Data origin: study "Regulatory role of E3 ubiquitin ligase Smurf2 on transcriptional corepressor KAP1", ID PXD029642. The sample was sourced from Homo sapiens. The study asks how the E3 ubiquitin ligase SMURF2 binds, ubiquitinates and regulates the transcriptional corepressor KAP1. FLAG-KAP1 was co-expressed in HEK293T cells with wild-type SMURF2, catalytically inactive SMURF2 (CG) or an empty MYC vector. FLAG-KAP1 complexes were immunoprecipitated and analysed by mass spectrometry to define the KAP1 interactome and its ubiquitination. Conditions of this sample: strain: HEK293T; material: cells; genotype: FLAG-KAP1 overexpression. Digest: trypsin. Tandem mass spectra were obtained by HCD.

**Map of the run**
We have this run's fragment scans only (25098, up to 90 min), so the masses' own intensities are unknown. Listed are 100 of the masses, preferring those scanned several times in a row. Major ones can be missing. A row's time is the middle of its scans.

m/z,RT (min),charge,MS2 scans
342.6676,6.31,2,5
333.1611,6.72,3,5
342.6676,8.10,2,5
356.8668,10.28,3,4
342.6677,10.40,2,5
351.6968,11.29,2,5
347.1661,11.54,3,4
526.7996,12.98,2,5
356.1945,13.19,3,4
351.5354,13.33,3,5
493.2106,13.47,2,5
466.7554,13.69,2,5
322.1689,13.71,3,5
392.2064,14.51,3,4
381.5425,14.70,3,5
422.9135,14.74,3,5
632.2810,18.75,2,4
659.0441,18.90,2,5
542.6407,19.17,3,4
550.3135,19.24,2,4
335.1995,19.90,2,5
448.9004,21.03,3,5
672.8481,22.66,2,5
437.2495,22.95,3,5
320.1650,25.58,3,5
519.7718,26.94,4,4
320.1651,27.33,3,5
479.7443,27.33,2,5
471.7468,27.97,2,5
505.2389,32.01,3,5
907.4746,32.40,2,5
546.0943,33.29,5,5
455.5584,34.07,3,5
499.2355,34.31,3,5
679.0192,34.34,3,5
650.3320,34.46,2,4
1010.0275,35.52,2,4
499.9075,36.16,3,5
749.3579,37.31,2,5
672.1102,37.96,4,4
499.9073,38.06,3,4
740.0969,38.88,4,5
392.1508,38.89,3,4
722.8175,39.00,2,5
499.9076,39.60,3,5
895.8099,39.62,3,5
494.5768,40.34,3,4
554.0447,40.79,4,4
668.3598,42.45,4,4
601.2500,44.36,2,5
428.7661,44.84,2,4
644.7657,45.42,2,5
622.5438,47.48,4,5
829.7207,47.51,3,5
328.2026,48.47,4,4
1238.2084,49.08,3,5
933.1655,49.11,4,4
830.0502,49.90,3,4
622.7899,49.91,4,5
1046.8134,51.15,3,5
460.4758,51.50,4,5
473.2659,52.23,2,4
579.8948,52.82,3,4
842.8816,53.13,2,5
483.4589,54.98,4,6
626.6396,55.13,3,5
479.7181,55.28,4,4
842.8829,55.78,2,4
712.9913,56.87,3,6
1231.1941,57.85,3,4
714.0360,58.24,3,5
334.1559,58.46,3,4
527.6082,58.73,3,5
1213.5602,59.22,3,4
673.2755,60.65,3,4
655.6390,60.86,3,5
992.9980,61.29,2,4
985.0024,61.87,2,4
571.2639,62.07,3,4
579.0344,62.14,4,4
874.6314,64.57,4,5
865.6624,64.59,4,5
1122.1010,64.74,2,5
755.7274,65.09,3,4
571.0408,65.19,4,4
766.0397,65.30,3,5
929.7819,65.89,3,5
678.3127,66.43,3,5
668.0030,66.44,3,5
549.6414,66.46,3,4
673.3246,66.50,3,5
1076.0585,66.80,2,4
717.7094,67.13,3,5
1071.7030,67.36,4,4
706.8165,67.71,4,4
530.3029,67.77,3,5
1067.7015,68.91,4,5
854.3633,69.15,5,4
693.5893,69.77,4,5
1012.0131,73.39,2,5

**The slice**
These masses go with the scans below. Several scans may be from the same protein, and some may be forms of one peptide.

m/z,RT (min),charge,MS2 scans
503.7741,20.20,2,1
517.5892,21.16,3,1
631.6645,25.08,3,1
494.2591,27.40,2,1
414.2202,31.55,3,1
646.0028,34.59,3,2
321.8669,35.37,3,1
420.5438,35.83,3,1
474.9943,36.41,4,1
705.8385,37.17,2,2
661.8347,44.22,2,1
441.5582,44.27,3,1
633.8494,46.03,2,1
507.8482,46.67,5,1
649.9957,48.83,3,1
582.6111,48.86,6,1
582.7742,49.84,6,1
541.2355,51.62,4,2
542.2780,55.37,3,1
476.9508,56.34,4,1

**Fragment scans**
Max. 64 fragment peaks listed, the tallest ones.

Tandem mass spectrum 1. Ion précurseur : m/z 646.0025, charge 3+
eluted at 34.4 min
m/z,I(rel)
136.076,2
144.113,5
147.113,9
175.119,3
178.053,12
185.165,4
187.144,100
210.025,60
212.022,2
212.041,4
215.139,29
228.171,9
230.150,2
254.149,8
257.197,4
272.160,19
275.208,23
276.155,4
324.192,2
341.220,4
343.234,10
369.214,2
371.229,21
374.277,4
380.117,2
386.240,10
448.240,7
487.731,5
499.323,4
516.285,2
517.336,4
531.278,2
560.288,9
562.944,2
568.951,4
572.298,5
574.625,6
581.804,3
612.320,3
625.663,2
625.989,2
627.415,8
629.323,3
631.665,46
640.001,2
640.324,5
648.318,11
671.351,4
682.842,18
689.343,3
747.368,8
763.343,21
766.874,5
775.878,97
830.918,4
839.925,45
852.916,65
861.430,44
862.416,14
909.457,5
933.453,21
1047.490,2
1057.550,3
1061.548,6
Ranking:
- TLK(carb)GETTTKAVDAETAEK, probable, 90%
From: Immunoglobulin G-binding protein G (spg, P06654, Streptococcus sp.), a common contaminant
Fragment annotation:
y1 147.113
a2 187.144
b2 215.139
int. TK 230.150
y2 276.155
b3-NH3 369.214
b3 386.240
y4 448.240
y10++ 531.278
b5 572.298
y16+++ 574.625
y11++ 581.804
y17+++ 612.320
prec-H2O+++ 640.001
prec-NH3+++ 640.324
y6 648.318
b13-H2O++ 671.351
y13++ 682.842
y14++ 747.368
y7 763.343
y15-H2O++ 766.874
y15++ 775.878
b16++ 830.918
y16-NH3++ 852.916
y16++ 861.430
y8 862.416
y17-NH3++ 909.457
y9 933.453
b10-NH3 1057.550
y10 1061.548

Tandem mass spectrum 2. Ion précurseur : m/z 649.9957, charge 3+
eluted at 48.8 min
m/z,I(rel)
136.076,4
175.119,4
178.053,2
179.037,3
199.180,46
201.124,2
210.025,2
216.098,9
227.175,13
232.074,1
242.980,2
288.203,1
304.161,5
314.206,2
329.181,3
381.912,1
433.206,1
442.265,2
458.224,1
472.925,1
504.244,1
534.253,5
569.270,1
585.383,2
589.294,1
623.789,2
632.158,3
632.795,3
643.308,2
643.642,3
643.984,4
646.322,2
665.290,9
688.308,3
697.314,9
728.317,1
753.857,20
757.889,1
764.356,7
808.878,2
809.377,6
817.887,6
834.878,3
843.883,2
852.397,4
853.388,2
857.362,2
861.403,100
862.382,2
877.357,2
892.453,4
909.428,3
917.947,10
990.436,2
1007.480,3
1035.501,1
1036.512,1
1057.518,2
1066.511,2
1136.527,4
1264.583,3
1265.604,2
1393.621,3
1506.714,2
Ranking:
- LISQLEQEDKVMTEER, confident, 99%
From: Zinc finger protein 557 (ZNF557, Q8N988)
Fragment annotation:
y1 175.119
a2 199.180
int. IS 201.124
int. SQ 216.098
b2 227.175
y2 304.161
b3 314.206
int. ISQ 329.181
y3 433.206
b4 442.265
int. SQLE 458.224
y8++ 504.244
y4 534.253
y10-H2O++ 623.789
y10++ 632.795
prec-H2O+++ 643.984
y5 665.290
y11-H2O++ 688.308
y11++ 697.314
y12++ 753.857
y6 764.356
y13-H2O++ 808.878
y13-NH3++ 809.377
y13++ 817.887
y14-H2O++ 852.397
y14++ 861.403
y7 892.453
y15-NH3++ 909.428
y15++ 917.947
y8 1007.480
y9 1136.527
y10 1264.583
y11 1393.621
y12 1506.714

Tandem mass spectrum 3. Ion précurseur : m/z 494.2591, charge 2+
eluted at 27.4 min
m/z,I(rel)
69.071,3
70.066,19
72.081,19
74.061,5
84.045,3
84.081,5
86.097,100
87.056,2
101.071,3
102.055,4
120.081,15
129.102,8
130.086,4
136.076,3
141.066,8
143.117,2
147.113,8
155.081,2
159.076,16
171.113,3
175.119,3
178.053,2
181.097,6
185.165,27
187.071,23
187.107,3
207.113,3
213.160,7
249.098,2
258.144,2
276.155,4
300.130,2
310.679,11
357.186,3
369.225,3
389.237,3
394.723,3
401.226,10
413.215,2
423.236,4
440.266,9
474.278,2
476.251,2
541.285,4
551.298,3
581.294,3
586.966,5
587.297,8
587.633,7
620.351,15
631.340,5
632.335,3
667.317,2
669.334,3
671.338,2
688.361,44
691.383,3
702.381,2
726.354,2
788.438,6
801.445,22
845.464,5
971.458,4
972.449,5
Ranking:
- GEIGNQLEK, confident, 99%
From: Zinc finger protein 611 (ZNF611, Q8N823)
Fragment annotation:
imm. E-H2O 84.045
imm. K-NH3 84.081
imm. L/I 86.097
imm. N 87.056
imm. Q 101.071
imm. E 102.055
y1-H2O 129.102
y1-NH3 130.086
int. IG-CO 143.117
y1 147.113
a2 159.076
int. IG 171.113
b2 187.071
y2-H2O 258.144
y2 276.155
int. GNQ 300.130
y3 389.237
y7++ 401.226
int. IGNQ 413.215
y5 631.340
y6-NH3 671.338
y6 688.361
y7 801.445

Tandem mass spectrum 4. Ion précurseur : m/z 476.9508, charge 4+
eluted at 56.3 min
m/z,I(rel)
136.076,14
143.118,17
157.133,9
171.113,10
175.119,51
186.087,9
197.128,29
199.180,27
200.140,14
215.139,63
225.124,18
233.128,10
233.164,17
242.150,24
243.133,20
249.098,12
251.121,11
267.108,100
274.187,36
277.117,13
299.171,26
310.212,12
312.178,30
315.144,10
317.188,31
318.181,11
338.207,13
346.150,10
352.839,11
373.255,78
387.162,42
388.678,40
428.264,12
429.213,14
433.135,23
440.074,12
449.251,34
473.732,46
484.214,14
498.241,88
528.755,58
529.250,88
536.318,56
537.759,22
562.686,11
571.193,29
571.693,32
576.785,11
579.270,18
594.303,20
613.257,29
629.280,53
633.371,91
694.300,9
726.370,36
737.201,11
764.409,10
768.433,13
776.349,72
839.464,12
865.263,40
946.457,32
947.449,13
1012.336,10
Ranking:
- DRDPEAQFEMPYVVR, carrying an iron(III) ion in place of three protons (+52.911 Da) at an undetermined site, probable, 90%
From: Protein arginine N-methyltransferase 5 (PRMT5, O14744)
Fragment annotation:
imm. Y 136.076
y1 175.119
y2 274.187
y5++ 317.188
y3 373.255
b3 387.162
b7++ 433.135
b4 484.214
y4 536.318
b9++ 571.193
b9++ isotope 571.693
y5 633.371
b6 737.201
y6 764.409
b7 865.263
b8 1012.336

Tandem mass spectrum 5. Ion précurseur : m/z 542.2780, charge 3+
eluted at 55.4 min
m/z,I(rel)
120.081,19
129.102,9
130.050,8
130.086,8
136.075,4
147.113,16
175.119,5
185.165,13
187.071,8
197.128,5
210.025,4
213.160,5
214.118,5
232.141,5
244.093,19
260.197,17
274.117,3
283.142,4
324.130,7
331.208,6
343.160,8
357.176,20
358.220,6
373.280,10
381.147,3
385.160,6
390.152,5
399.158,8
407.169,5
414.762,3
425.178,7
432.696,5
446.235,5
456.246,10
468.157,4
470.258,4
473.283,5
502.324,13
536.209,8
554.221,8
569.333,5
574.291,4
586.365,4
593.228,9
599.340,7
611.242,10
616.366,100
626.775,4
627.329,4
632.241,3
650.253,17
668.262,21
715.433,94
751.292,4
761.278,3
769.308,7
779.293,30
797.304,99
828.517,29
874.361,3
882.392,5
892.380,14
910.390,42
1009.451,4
Ranking:
- EGHTEGGELVNELLK, confident, 99%
From: Zinc finger protein 557 (ZNF557, Q8N988)
Fragment annotation:
y1-H2O 129.102
y1-NH3 130.086
y1 147.113
int. LV-CO 185.165
b2 187.071
int. LV 213.160
int. VN 214.118
int. NE 244.093
y2 260.197
b3 324.130
int. VNE 343.160
int. NEL 357.176
y6++ 358.220
y3 373.280
b8-H2O++ 390.152
b8++ 399.158
b4-H2O 407.169
y7++ 414.762
b4 425.178
int. ELVN 456.246
int. NELL 470.258
y4 502.324
b5-H2O 536.209
b5 554.221
b6-H2O 593.228
y5-NH3 599.340
b6 611.242
y5 616.366
b12++ 626.775
b7-H2O 650.253
b7 668.262
y6 715.433
a8 769.308
b8-H2O 779.293
b8 797.304
y7 828.517
a9 882.392
b9-H2O 892.380
b9 910.390
b10 1009.451

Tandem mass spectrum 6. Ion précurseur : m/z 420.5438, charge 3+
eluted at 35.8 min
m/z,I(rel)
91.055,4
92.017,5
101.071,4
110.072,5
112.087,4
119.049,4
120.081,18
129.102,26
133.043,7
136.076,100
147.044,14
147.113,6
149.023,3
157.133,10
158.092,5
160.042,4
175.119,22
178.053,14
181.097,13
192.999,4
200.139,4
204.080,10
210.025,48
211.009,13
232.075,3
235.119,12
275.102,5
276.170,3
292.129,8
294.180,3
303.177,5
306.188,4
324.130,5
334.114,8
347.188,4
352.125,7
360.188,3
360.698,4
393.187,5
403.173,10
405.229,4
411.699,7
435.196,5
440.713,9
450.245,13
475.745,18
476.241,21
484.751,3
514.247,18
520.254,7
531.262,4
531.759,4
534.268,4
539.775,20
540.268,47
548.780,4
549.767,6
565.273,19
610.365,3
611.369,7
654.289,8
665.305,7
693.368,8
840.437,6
Ranking:
- YQQFKDFQR, confident, 99%
From: Spliceosome RNA helicase DDX39B (DDX39B, Q13838) (or a close relative)
Fragment annotation:
imm. Q 101.071
imm. R-NH3 112.087
imm. F 120.081
imm. Y 136.076
y1-NH3 158.092
y1 175.119
b2-NH3 275.102
int. FK 276.170
b2 292.129
y2 303.177
y5++ 347.188
y3 450.245
y7-H2O++ 475.745
y7-NH3++ 476.241
y7++ 484.751
y8-H2O++ 539.775
y8-NH3++ 540.268
y8++ 548.780
y4 565.273
y5 693.368
y6 840.437

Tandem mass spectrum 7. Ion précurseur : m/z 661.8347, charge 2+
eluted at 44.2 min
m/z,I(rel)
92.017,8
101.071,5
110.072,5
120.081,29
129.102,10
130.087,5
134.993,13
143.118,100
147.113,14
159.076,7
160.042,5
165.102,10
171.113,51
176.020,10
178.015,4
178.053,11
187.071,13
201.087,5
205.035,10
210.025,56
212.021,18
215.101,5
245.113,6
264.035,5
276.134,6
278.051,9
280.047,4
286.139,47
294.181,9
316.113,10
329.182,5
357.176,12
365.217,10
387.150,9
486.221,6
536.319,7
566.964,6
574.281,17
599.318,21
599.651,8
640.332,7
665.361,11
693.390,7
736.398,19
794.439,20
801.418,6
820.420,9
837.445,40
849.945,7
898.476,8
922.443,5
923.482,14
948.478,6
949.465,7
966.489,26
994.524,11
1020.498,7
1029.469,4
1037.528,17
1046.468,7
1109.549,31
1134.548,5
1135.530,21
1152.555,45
Ranking:
- AVDAETAEK(carb)AFK, probable, 90%
From: Immunoglobulin G-binding protein G (spg, P06654, Streptococcus sp.), a common contaminant
Fragment annotation:
imm. F 120.081
y1-H2O 129.102
y1-NH3 130.087
a2 143.118
y1 147.113
int. DA-CO 159.076
b2 171.113
int. DA 187.071
int. AE 201.087
int. VD 215.101
b3 286.139
y2 294.181
int. DAE 316.113
a4 329.182
b4 357.176
y3 365.217
b5 486.221
y4 536.319
y5 665.361
y6 736.398
y7-NH3 820.420
y7 837.445
y8-H2O 948.478
y8-NH3 949.465
y8 966.489
y9-NH3 1020.498
y9 1037.528
y10-H2O 1134.548
y10-NH3 1135.530
y10 1152.555

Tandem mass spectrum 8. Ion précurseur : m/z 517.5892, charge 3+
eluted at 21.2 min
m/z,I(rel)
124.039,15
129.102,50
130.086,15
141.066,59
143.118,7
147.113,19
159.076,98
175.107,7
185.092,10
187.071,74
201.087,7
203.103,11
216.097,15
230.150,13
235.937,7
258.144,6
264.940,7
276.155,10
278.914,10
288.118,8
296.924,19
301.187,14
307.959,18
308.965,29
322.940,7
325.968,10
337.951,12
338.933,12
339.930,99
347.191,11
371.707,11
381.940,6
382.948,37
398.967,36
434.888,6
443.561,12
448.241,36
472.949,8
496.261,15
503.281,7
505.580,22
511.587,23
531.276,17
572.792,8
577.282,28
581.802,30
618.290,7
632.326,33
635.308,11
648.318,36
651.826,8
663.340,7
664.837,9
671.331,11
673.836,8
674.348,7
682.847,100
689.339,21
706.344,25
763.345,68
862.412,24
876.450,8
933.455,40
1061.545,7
Compared with scan 1, this peptide measures about 385.24 Da lighter. Recurring here: scan 1's y6, y7, y8, y9, y10, y10++, y11++ and y13++.
Ranking:
- GETTTKAVDAETAEK, confident, 99%
From: Immunoglobulin G-binding protein G (spg, P06654, Streptococcus sp.), a common contaminant
Fragment annotation:
y1-H2O 129.102
y1-NH3 130.086
y1 147.113
a2 159.076
int. TT-CO 175.107
int. TT-H2O 185.092
b2 187.071
int. AE 201.087
int. TT 203.103
int. TK 230.150
y2-H2O 258.144
y2 276.155
b3 288.118
int. TKA 301.187
y3 347.191
y4 448.241
prec-H2O+++ 511.587
y10++ 531.276
y11-H2O++ 572.792
y5 577.282
y11++ 581.802
y12++ 632.326
y6 648.318
b7-H2O 671.331
y13-H2O++ 673.836
y13++ 682.847
b7 689.339
y7 763.345
y8 862.412
y9 933.455
y10 1061.545

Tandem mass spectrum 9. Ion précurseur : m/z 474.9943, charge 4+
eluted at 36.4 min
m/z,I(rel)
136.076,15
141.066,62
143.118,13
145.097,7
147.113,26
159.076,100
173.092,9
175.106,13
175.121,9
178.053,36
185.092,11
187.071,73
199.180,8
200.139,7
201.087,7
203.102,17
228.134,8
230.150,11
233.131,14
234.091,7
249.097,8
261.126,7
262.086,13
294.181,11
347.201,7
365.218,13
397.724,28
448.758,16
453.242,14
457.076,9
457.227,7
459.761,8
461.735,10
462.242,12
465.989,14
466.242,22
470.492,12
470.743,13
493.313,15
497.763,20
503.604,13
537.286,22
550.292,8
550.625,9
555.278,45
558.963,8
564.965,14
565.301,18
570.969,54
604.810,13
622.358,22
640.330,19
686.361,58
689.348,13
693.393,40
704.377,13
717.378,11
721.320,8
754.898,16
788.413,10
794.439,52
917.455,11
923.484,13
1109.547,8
Compared with scan 8, the neutral mass is about 346.20 Da heavier. The peaks in common include that scan's b2, b7 and y1. Shifted by that mass: scan 8's y2 to 622.358 (y5 here), y3 to 693.393 (y6 here), y4 to 794.439 (y7 here), y5 to 923.484 (y8 here), y7 to 1109.547 (y10 here).
Ranking:
- GETTTKAVDAETAEKAFK, confident, 99%
From: Immunoglobulin G-binding protein G (spg, P06654, Streptococcus sp.), a common contaminant
Fragment annotation:
int. TA-CO 145.097
y1 147.113
a2 159.076
int. TA 173.092
int. TT-CO 175.106
int. TT-H2O 185.092
b2 187.071
int. KA 200.139
int. AE 201.087
int. TT 203.102
int. TK 230.150
y2 294.181
y6++ 347.201
y3 365.218
y7++ 397.724
y8-H2O++ 453.242
y8++ 462.242
prec-H2O++++ 470.492
prec-H2O++++ isotope 470.743
y4 493.313
y9++ 497.763
y14+++ 503.604
y15+++ 537.286
y10++ 555.278
y16+++ 570.969
y11++ 604.810
y5 622.358
y12++ 640.330
b7 689.348
y6 693.393
y13++ 704.377
y14++ 754.898
b8 788.413
y7 794.439
y8 923.484
y10 1109.547

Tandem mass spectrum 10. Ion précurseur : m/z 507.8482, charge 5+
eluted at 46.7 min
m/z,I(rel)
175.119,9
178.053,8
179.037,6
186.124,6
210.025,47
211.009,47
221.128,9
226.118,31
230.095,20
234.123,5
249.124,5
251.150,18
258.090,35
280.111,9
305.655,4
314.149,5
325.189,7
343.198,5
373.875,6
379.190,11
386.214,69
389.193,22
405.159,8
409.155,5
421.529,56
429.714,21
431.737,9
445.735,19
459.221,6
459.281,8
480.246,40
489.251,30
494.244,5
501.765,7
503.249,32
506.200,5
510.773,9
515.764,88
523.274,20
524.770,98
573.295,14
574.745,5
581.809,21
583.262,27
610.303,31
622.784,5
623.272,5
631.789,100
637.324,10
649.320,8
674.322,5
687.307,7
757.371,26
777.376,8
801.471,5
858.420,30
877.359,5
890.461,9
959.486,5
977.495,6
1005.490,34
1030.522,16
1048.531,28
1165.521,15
Ranking:
- LHNFHQLSAPQPC(cam)FTFSHPNR, confident, 99%
From: Protein arginine N-methyltransferase 5 (PRMT5, O14744)
Fragment annotation:
y1 175.119
int. FT-CO 221.128
int. PQ 226.118
int. PC(cam)-CO 230.095
int. FT 249.124
b2 251.150
int. PC(cam) 258.090
y5++ 305.655
y6++ 379.190
y3 386.214
b6++ 389.193
int. PC(cam)F 405.159
int. C(cam)FT 409.155
y10+++ 421.529
y7++ 429.714
b7++ 445.735
b8-H2O++ 480.246
b8++ 489.251
y8++ 503.249
b9-H2O++ 515.764
y4 523.274
b9++ 524.770
b10++ 573.295
y9-NH3++ 574.745
y9++ 583.262
y5 610.303
y10-H2O++ 622.784
y10-NH3++ 623.272
y10++ 631.789
b11++ 637.324
b5 649.320
y11-NH3++ 687.307
y6 757.371
b6 777.376
y7 858.420
b7 890.461
b8-H2O 959.486
b8 977.495
y8 1005.490
b9-H2O 1030.522
b9 1048.531
y9 1165.521

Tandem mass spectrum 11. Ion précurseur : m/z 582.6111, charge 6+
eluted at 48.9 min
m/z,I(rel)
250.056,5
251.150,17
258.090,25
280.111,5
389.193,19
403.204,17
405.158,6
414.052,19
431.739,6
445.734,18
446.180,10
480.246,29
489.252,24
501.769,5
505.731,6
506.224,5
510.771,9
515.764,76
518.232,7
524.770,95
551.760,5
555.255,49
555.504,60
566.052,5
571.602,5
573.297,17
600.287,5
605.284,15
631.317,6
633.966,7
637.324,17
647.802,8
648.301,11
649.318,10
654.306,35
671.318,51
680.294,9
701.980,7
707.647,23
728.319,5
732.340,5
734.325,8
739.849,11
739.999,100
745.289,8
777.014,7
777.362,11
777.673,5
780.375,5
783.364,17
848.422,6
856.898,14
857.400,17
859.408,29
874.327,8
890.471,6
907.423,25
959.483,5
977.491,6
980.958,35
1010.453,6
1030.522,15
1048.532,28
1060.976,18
Relative to scan 10, this peptide measures about 955.42 Da heavier. The peaks in common include that scan's b6++, b7++, b8, b8++, b9, b9++, b10++ and b11++. Shifted by that mass, divided by the ion's charge: that scan's y5++ to 783.364 (y13++ here), y6++ to 856.898 (y14++ here), y7++ to 907.423 (y15++ here), y8++ to 980.958 (y16++ here), y9++ to 1060.976 (y17++ here).
Ranking:
- LHNFHQLSAPQPC(cam)FTFSHPNRDPMIDNNR, confident, 99%
From: Protein arginine N-methyltransferase 5 (PRMT5, O14744)
Fragment annotation:
b2 251.150
int. PC(cam) 258.090
b6++ 389.193
y3 403.204
int. PC(cam)F 405.158
b7++ 445.734
b8-H2O++ 480.246
b8++ 489.252
b9-H2O++ 515.764
y4 518.232
b9++ 524.770
y14+++ 571.602
b10++ 573.297
y15+++ 605.284
y5 631.317
b11++ 637.324
b5 649.318
y16+++ 654.306
y11++ 671.318
y17+++ 707.647
y12++ 739.849
y18+++ 739.999
y13++ 783.364
y14++ 856.898
y14++ isotope 857.400
y7 859.408
y15++ 907.423
b8-H2O 959.483
b8 977.491
y16++ 980.958
b9-H2O 1030.522
b9 1048.532
y17++ 1060.976

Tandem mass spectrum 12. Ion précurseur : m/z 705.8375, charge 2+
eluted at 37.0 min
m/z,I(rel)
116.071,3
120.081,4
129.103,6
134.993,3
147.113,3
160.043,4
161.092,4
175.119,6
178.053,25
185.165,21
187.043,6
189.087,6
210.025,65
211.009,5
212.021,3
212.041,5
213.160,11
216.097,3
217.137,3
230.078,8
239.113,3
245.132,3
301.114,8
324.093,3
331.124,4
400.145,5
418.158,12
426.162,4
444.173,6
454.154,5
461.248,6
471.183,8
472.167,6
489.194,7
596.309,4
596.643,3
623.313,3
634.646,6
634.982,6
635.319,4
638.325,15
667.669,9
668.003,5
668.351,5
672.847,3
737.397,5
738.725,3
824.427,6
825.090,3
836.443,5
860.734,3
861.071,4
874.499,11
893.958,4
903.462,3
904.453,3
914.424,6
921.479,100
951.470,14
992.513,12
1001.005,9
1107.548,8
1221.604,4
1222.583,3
Ranking:
- STNDAPSVSTFQR as its M+1 isotope, confident, 99%
From: Zinc finger protein 611 (ZNF611, Q8N823)
Fragment annotation:
imm. F 120.081
a2 161.092
y1 175.119
b2 189.087
int. TN 216.097
int. ND 230.078
int. NDA 301.114
int. TND 331.124
b4-H2O 400.145
b4 418.158
y8++ 461.248
b5-H2O 471.183
b5-NH3 472.167
b5 489.194
y5 638.325
y6 737.397
y7 824.427
y8-H2O 903.462
y8-NH3 904.453
y8 921.479
y9 992.513
y10 1107.548
y11 1221.604

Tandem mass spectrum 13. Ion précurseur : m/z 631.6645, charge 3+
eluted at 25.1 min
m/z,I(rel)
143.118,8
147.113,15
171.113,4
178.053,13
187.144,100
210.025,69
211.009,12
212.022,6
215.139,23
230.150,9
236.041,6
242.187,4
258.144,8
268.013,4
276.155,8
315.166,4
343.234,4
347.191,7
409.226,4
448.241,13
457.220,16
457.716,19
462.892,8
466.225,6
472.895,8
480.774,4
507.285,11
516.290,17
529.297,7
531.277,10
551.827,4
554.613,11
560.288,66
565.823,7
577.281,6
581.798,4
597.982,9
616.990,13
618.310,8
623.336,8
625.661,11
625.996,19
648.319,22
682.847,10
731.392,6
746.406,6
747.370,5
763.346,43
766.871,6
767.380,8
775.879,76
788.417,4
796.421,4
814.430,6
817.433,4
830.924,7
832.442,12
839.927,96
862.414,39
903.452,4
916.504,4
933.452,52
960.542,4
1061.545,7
Relative to scan 1, this peptide measures about 43.01 Da lighter. The peaks in common include scan 1's y8, y9, y10, y10++, y11++, y13++, y14++ and y15++. Moved by the same mass, divided by the ion's charge: scan 1's b3 to 343.234, b5 to 529.297, y16++ to 839.927, y16+++ to 560.288, y17+++ to 597.982.
Ranking:
- TLKGETTTKAVDAETAEK, confident, 99%
From: Immunoglobulin G-binding protein G (spg, P06654, Streptococcus sp.), a common contaminant
Fragment annotation:
int. AV-CO 143.118
y1 147.113
int. AV 171.113
a2 187.144
b2 215.139
int. TK 230.150
int. LK 242.187
y2-H2O 258.144
y2 276.155
int. KGE 315.166
b3 343.234
y3 347.191
y4 448.241
b9++ 480.774
b10-H2O++ 507.285
b10++ 516.290
b5 529.297
y10++ 531.277
y16+++ 560.288
b11++ 565.823
y5 577.281
y11++ 581.798
y17+++ 597.982
b12++ 623.336
prec-H2O+++ 625.661
prec-H2O+++ isotope 625.996
y6 648.319
y13++ 682.847
b7 731.392
y14++ 747.370
y7 763.346
y15-H2O++ 766.871
y15-H2O++ isotope 767.380
y15++ 775.879
b8-H2O 814.430
y16-H2O++ 830.924
b8 832.442
y16++ 839.927
y8 862.414
y9 933.452
b9 960.542
y10 1061.545

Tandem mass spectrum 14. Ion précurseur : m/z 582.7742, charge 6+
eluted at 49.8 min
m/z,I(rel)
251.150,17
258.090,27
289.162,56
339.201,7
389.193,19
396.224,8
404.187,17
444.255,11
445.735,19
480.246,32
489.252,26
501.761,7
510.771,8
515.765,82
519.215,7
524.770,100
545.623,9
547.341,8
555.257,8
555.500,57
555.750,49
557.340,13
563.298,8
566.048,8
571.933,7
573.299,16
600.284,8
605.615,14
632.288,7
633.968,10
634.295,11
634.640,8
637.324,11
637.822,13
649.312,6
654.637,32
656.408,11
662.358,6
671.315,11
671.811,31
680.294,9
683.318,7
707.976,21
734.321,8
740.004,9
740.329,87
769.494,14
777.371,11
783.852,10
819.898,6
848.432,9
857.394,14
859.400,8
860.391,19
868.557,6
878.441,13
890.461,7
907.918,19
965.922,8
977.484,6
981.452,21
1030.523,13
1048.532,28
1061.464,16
Against scan 11, the neutral mass is about 0.98 Da heavier. Recurring here: that scan's b6++, b7++, b8, b8++, b9, b9++, b10++ and b11++. Moved by the same mass, divided by the ion's charge: that scan's y3 to 404.187, y4 to 519.215, y7 to 860.391, y11++ to 671.811, y12++ to 740.329.
Ranking:
- LHNFHQLSAPQPC(cam)FTFSHPNRDPMIDN(deam)NR, probable, 95%
From: Protein arginine N-methyltransferase 5 (PRMT5, O14744)
Fragment annotation:
b2 251.150
int. PC(cam) 258.090
y2 289.162
b6++ 389.193
y3 404.187
b7++ 445.735
b8-H2O++ 480.246
b8++ 489.252
b9-H2O++ 515.765
y4 519.215
b9++ 524.770
y14+++ 571.933
b10++ 573.299
y15+++ 605.615
b11++ 637.324
b11++ isotope 637.822
b5 649.312
y16+++ 654.637
y11++ 671.811
y17+++ 707.976
y12++ 740.329
b6 777.371
y13++ 783.852
y14++ 857.394
y7 860.391
b7 890.461
y15++ 907.918
b8 977.484
y16++ 981.452
b9-H2O 1030.523
b9 1048.532
y17++ 1061.464

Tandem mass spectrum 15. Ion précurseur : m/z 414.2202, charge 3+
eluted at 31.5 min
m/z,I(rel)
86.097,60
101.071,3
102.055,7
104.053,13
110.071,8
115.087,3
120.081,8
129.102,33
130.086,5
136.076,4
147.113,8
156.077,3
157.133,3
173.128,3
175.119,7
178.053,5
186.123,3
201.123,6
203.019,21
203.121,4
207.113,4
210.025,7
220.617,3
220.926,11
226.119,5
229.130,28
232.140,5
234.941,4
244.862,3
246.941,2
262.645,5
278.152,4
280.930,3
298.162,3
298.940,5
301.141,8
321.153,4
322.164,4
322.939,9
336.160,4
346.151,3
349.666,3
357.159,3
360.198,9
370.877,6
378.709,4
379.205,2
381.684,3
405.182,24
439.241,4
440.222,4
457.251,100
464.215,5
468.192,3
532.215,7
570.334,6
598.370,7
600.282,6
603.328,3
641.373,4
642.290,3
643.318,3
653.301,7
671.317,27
Ranking:
- GKEPGMALPQGR, confident, 99%
From: Zinc finger protein 611 (ZNF611, Q8N823) (or a close relative)
Fragment annotation:
imm. L/I 86.097
imm. Q 101.071
imm. E 102.055
imm. M 104.053
y1 175.119
b2 186.123
y4-NH3++ 220.617
b5-H2O++ 226.119
y4++ 229.130
y2 232.140
b7++ 336.160
int. PGMA 357.159
y3 360.198
y4-H2O 439.241
y4-NH3 440.222
y4 457.251
y5 570.334
b6 600.282
y6 641.373
b7-H2O 653.301
b7 671.317

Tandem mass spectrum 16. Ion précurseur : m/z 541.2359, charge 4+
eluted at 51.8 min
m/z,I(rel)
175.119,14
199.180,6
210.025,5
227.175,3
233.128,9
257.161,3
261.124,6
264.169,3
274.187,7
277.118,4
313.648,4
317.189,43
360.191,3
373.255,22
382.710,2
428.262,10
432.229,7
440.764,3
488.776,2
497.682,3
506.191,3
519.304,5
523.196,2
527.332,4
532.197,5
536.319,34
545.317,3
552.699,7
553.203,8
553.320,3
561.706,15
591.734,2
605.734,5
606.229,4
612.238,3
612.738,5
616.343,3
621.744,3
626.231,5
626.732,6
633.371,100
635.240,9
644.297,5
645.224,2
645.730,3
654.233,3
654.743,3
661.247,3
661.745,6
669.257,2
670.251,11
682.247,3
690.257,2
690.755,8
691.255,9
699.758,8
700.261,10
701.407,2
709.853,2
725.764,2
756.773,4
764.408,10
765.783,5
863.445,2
Relative to scan 4, the neutral mass is about 257.14 Da heavier. Shared peaks include scan 4's y1, y2, y3, y4, y5, y5++ and y6. Moved by the same mass, divided by the ion's charge: scan 4's b3 to 644.297 (b5 here), b7++ to 561.706 (b9++ here), b9++ to 699.758 (b11++ here).
Ranking:
- EKDRDPEAQFEMPYVVR with an iron(III) ion in place of three protons (+52.911 Da); the site is not settled, probable, 90%
From: Protein arginine N-methyltransferase 5 (PRMT5, O14744)
Fragment annotation:
y1 175.119
int. PY-CO 233.128
y2-NH3 257.161
int. PY 261.124
y2 274.187
int. FE 277.118
b5-H2O++ 313.648
y5++ 317.189
int. PYV 360.191
y3 373.255
y6++ 382.710
b8++ 497.682
y4 536.319
b9-H2O++ 552.699
b9-H2O++ isotope 553.203
b9++ 561.706
y5-NH3 616.343
b10-H2O++ 626.231
b10-NH3++ 626.732
y5 633.371
b10++ 635.240
b5 644.297
b11-H2O++ 690.755
b11-NH3++ 691.255
b11++ 699.758
b11++ isotope 700.261
b12-NH3++ 756.773
y6 764.408

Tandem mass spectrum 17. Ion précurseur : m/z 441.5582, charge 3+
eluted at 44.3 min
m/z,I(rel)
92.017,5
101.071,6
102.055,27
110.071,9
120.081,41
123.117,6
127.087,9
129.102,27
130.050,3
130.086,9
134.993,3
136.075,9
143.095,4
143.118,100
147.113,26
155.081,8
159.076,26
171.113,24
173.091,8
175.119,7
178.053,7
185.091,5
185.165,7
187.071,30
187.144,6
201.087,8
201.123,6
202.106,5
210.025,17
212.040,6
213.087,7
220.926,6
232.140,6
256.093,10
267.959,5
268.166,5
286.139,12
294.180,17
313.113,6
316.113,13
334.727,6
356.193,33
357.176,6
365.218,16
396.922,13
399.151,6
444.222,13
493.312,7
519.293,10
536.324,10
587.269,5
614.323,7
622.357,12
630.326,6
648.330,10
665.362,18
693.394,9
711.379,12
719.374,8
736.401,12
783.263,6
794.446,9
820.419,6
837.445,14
Same neutral mass as scan 7, at another charge and at about the same time. The peaks in common include scan 7's b4, y1, y2, y3, y4, y5, y6 and y7.
Ranking:
- AVDAETAEK(carb)AFK, probable, 90%
From: Immunoglobulin G-binding protein G (spg, P06654, Streptococcus sp.), a common contaminant
Fragment annotation:
imm. E 102.055
imm. F 120.081
y1-H2O 129.102
y1-NH3 130.086
a2 143.118
y1 147.113
int. TA-H2O 155.081
int. DA-CO 159.076
b2 171.113
int. TA 173.091
int. DA 187.071
int. AE 201.087
b3 286.139
y2 294.180
int. DAE 316.113
b4 357.176
y3 365.218
y4-NH3 519.293
y4 536.324
b6 587.269
y5-NH3 648.330
y5 665.362
y6-NH3 719.374
y6 736.401
y7-NH3 820.419
y7 837.445

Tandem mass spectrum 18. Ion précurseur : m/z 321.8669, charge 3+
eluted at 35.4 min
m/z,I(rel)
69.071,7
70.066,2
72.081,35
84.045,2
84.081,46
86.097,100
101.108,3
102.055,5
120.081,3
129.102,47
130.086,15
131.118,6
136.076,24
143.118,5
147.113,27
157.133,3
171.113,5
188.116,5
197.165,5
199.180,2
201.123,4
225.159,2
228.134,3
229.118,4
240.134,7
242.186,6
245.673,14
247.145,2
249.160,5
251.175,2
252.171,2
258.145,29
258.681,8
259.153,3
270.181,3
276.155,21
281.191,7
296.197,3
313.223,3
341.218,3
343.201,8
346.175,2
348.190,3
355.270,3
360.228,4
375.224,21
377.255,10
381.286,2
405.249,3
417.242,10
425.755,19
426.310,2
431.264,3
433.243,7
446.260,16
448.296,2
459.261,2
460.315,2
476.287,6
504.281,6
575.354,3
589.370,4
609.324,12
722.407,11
Ranking:
- IKLYAVEK, confident, 99%
From: Protein arginine N-methyltransferase 5 (PRMT5, O14744)
Fragment annotation:
imm. V 72.081
imm. E-H2O 84.045
imm. K-NH3 84.081
imm. L/I 86.097
imm. K 101.108
imm. E 102.055
y1-H2O 129.102
y1-NH3 130.086
imm. Y 136.076
int. AV-CO 143.118
y1 147.113
int. AV 171.113
y3++ 188.116
int. VE-CO 201.123
b2-NH3 225.159
int. VE 229.118
b2 242.186
y2-H2O 258.145
y2 276.155
int. LYA 348.190
b3 355.270
y3 375.224
int. KLY 405.249
y7-NH3++ 417.242
y7++ 425.755
y4 446.260
int. KLYA 476.287
b5 589.370
y5 609.324
y6 722.407

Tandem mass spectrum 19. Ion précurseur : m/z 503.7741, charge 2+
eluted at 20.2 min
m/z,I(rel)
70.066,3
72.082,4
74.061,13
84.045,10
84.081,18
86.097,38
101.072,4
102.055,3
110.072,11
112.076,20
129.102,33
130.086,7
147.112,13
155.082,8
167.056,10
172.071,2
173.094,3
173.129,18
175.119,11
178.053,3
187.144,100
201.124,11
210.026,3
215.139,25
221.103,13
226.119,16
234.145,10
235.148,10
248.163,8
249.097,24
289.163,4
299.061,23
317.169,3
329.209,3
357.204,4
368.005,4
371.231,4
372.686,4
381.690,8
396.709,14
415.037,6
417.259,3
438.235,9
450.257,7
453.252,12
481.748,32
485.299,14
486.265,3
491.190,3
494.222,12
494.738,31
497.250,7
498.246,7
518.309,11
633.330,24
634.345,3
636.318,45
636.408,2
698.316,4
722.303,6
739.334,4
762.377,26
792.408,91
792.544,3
Against scan 13, the neutral mass is about 886.44 Da lighter. Shared peaks include that scan's b2 and y1. Shifted by that mass, divided by the ion's charge: scan 13's y16++ to 396.709 (y7++ here).
Ranking:
- TLK(fo)GETTTK, probable, 90%
From: Immunoglobulin G-binding protein G (spg, P06654, Streptococcus sp.), a common contaminant
Fragment annotation:
a1 74.061
imm. E-H2O 84.045
imm. K-NH3 84.081
imm. L/I 86.097
imm. E 102.055
y1-H2O 129.102
y1-NH3 130.086
y1 147.112
a2 187.144
b2 215.139
y2 248.163
b3 371.231
y7++ 396.709
y4 450.257
y8++ 453.252
y6 636.318
y7 792.408

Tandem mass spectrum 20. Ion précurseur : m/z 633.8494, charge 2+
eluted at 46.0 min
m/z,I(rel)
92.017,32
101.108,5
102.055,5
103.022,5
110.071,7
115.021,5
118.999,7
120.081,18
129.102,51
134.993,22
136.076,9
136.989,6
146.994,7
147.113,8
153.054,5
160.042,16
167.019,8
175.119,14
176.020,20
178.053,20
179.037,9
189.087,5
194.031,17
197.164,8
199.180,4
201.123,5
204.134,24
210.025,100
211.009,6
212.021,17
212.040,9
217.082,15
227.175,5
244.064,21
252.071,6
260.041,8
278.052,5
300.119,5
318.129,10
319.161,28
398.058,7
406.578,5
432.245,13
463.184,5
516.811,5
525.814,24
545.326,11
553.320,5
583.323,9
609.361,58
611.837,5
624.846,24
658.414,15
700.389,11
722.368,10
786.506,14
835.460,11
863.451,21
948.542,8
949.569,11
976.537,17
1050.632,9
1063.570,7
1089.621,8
Ranking:
- TDTYKLILN(deam)GK, confident, 99%
From: Immunoglobulin G-binding protein G (spg, P06654, Streptococcus sp.), a common contaminant
Fragment annotation:
imm. K 101.108
y1-H2O 129.102
imm. Y 136.076
y1 147.113
a2 189.087
y2 204.134
b2 217.082
b3-H2O 300.119
b3 318.129
y3 319.161
y4 432.245
b4-H2O 463.184
y9-H2O++ 516.811
y9++ 525.814
y5 545.326
y10++ 583.323
prec-H2O++ 624.846
y6 658.414
b6 722.368
y7 786.506
b7 835.460
b8 948.542
y8 949.569
y9 1050.632
b9 1063.570

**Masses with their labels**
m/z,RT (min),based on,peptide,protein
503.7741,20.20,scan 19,TLK(fo)GETTTK,"spg of Streptococcus sp., a contaminant"
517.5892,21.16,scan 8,GETTTKAVDAETAEK,"spg of Streptococcus sp., a contaminant"
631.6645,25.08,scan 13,TLKGETTTKAVDAETAEK,"spg of Streptococcus sp., a contaminant"
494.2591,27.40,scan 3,GEIGNQLEK,ZNF611
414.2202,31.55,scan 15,GKEPGMALPQGR,ZNF611 (or a close relative)
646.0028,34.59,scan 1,TLK(carb)GETTTKAVDAETAEK,"spg of Streptococcus sp., a contaminant"
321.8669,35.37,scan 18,IKLYAVEK,PRMT5
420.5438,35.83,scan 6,YQQFKDFQR,DDX39B (or a close relative)
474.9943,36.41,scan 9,GETTTKAVDAETAEKAFK,"spg of Streptococcus sp., a contaminant"
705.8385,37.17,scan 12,STNDAPSVSTFQR as its M+1 isotope,ZNF611
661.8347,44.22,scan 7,AVDAETAEK(carb)AFK,"spg of Streptococcus sp., a contaminant"
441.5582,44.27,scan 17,AVDAETAEK(carb)AFK,"spg of Streptococcus sp., a contaminant"
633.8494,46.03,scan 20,TDTYKLILN(deam)GK,"spg of Streptococcus sp., a contaminant"
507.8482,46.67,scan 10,LHNFHQLSAPQPC(cam)FTFSHPNR,PRMT5
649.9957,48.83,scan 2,LISQLEQEDKVMTEER,ZNF557
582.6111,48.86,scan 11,LHNFHQLSAPQPC(cam)FTFSHPNRDPMIDNNR,PRMT5
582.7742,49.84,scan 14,LHNFHQLSAPQPC(cam)FTFSHPNRDPMIDN(deam)NR,PRMT5
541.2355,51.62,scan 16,EKDRDPEAQFEMPYVVR + an iron(III) ion in place of three protons (+52.911 Da) (site open),PRMT5
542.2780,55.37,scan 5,EGHTEGGELVNELLK,ZNF557
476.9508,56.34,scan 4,DRDPEAQFEMPYVVR with an iron(III) ion in place of three protons (+52.911 Da); the site is not settled,PRMT5

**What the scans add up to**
- Scans 1, 7, 8, 9, 13, 17, 19 and 20: 6 peptides of Immunoglobulin G-binding protein G (spg, P06654, Streptococcus sp.), a common contaminant. These scans cover residues 226-236 and 307-327 of its 448 residues.
- Scans 2 and 5: 2 peptides of Zinc finger protein 557 (ZNF557, Q8N988). These scans cover residues 15-29 and 84-99 of its 423 residues.
- Scans 3, 12 and 15: 3 peptides of Zinc finger protein 611 (ZNF611, Q8N823). These scans cover residues 12-23 and 174-195 of its 705 residues. 1 of the peptides could also come from a close relative.
- Scans 4, 10, 11, 14, 16 and 18: 5 peptides of Protein arginine N-methyltransferase 5 (PRMT5, O14744). These scans cover residues 386-393 and 489-534 of its 637 residues.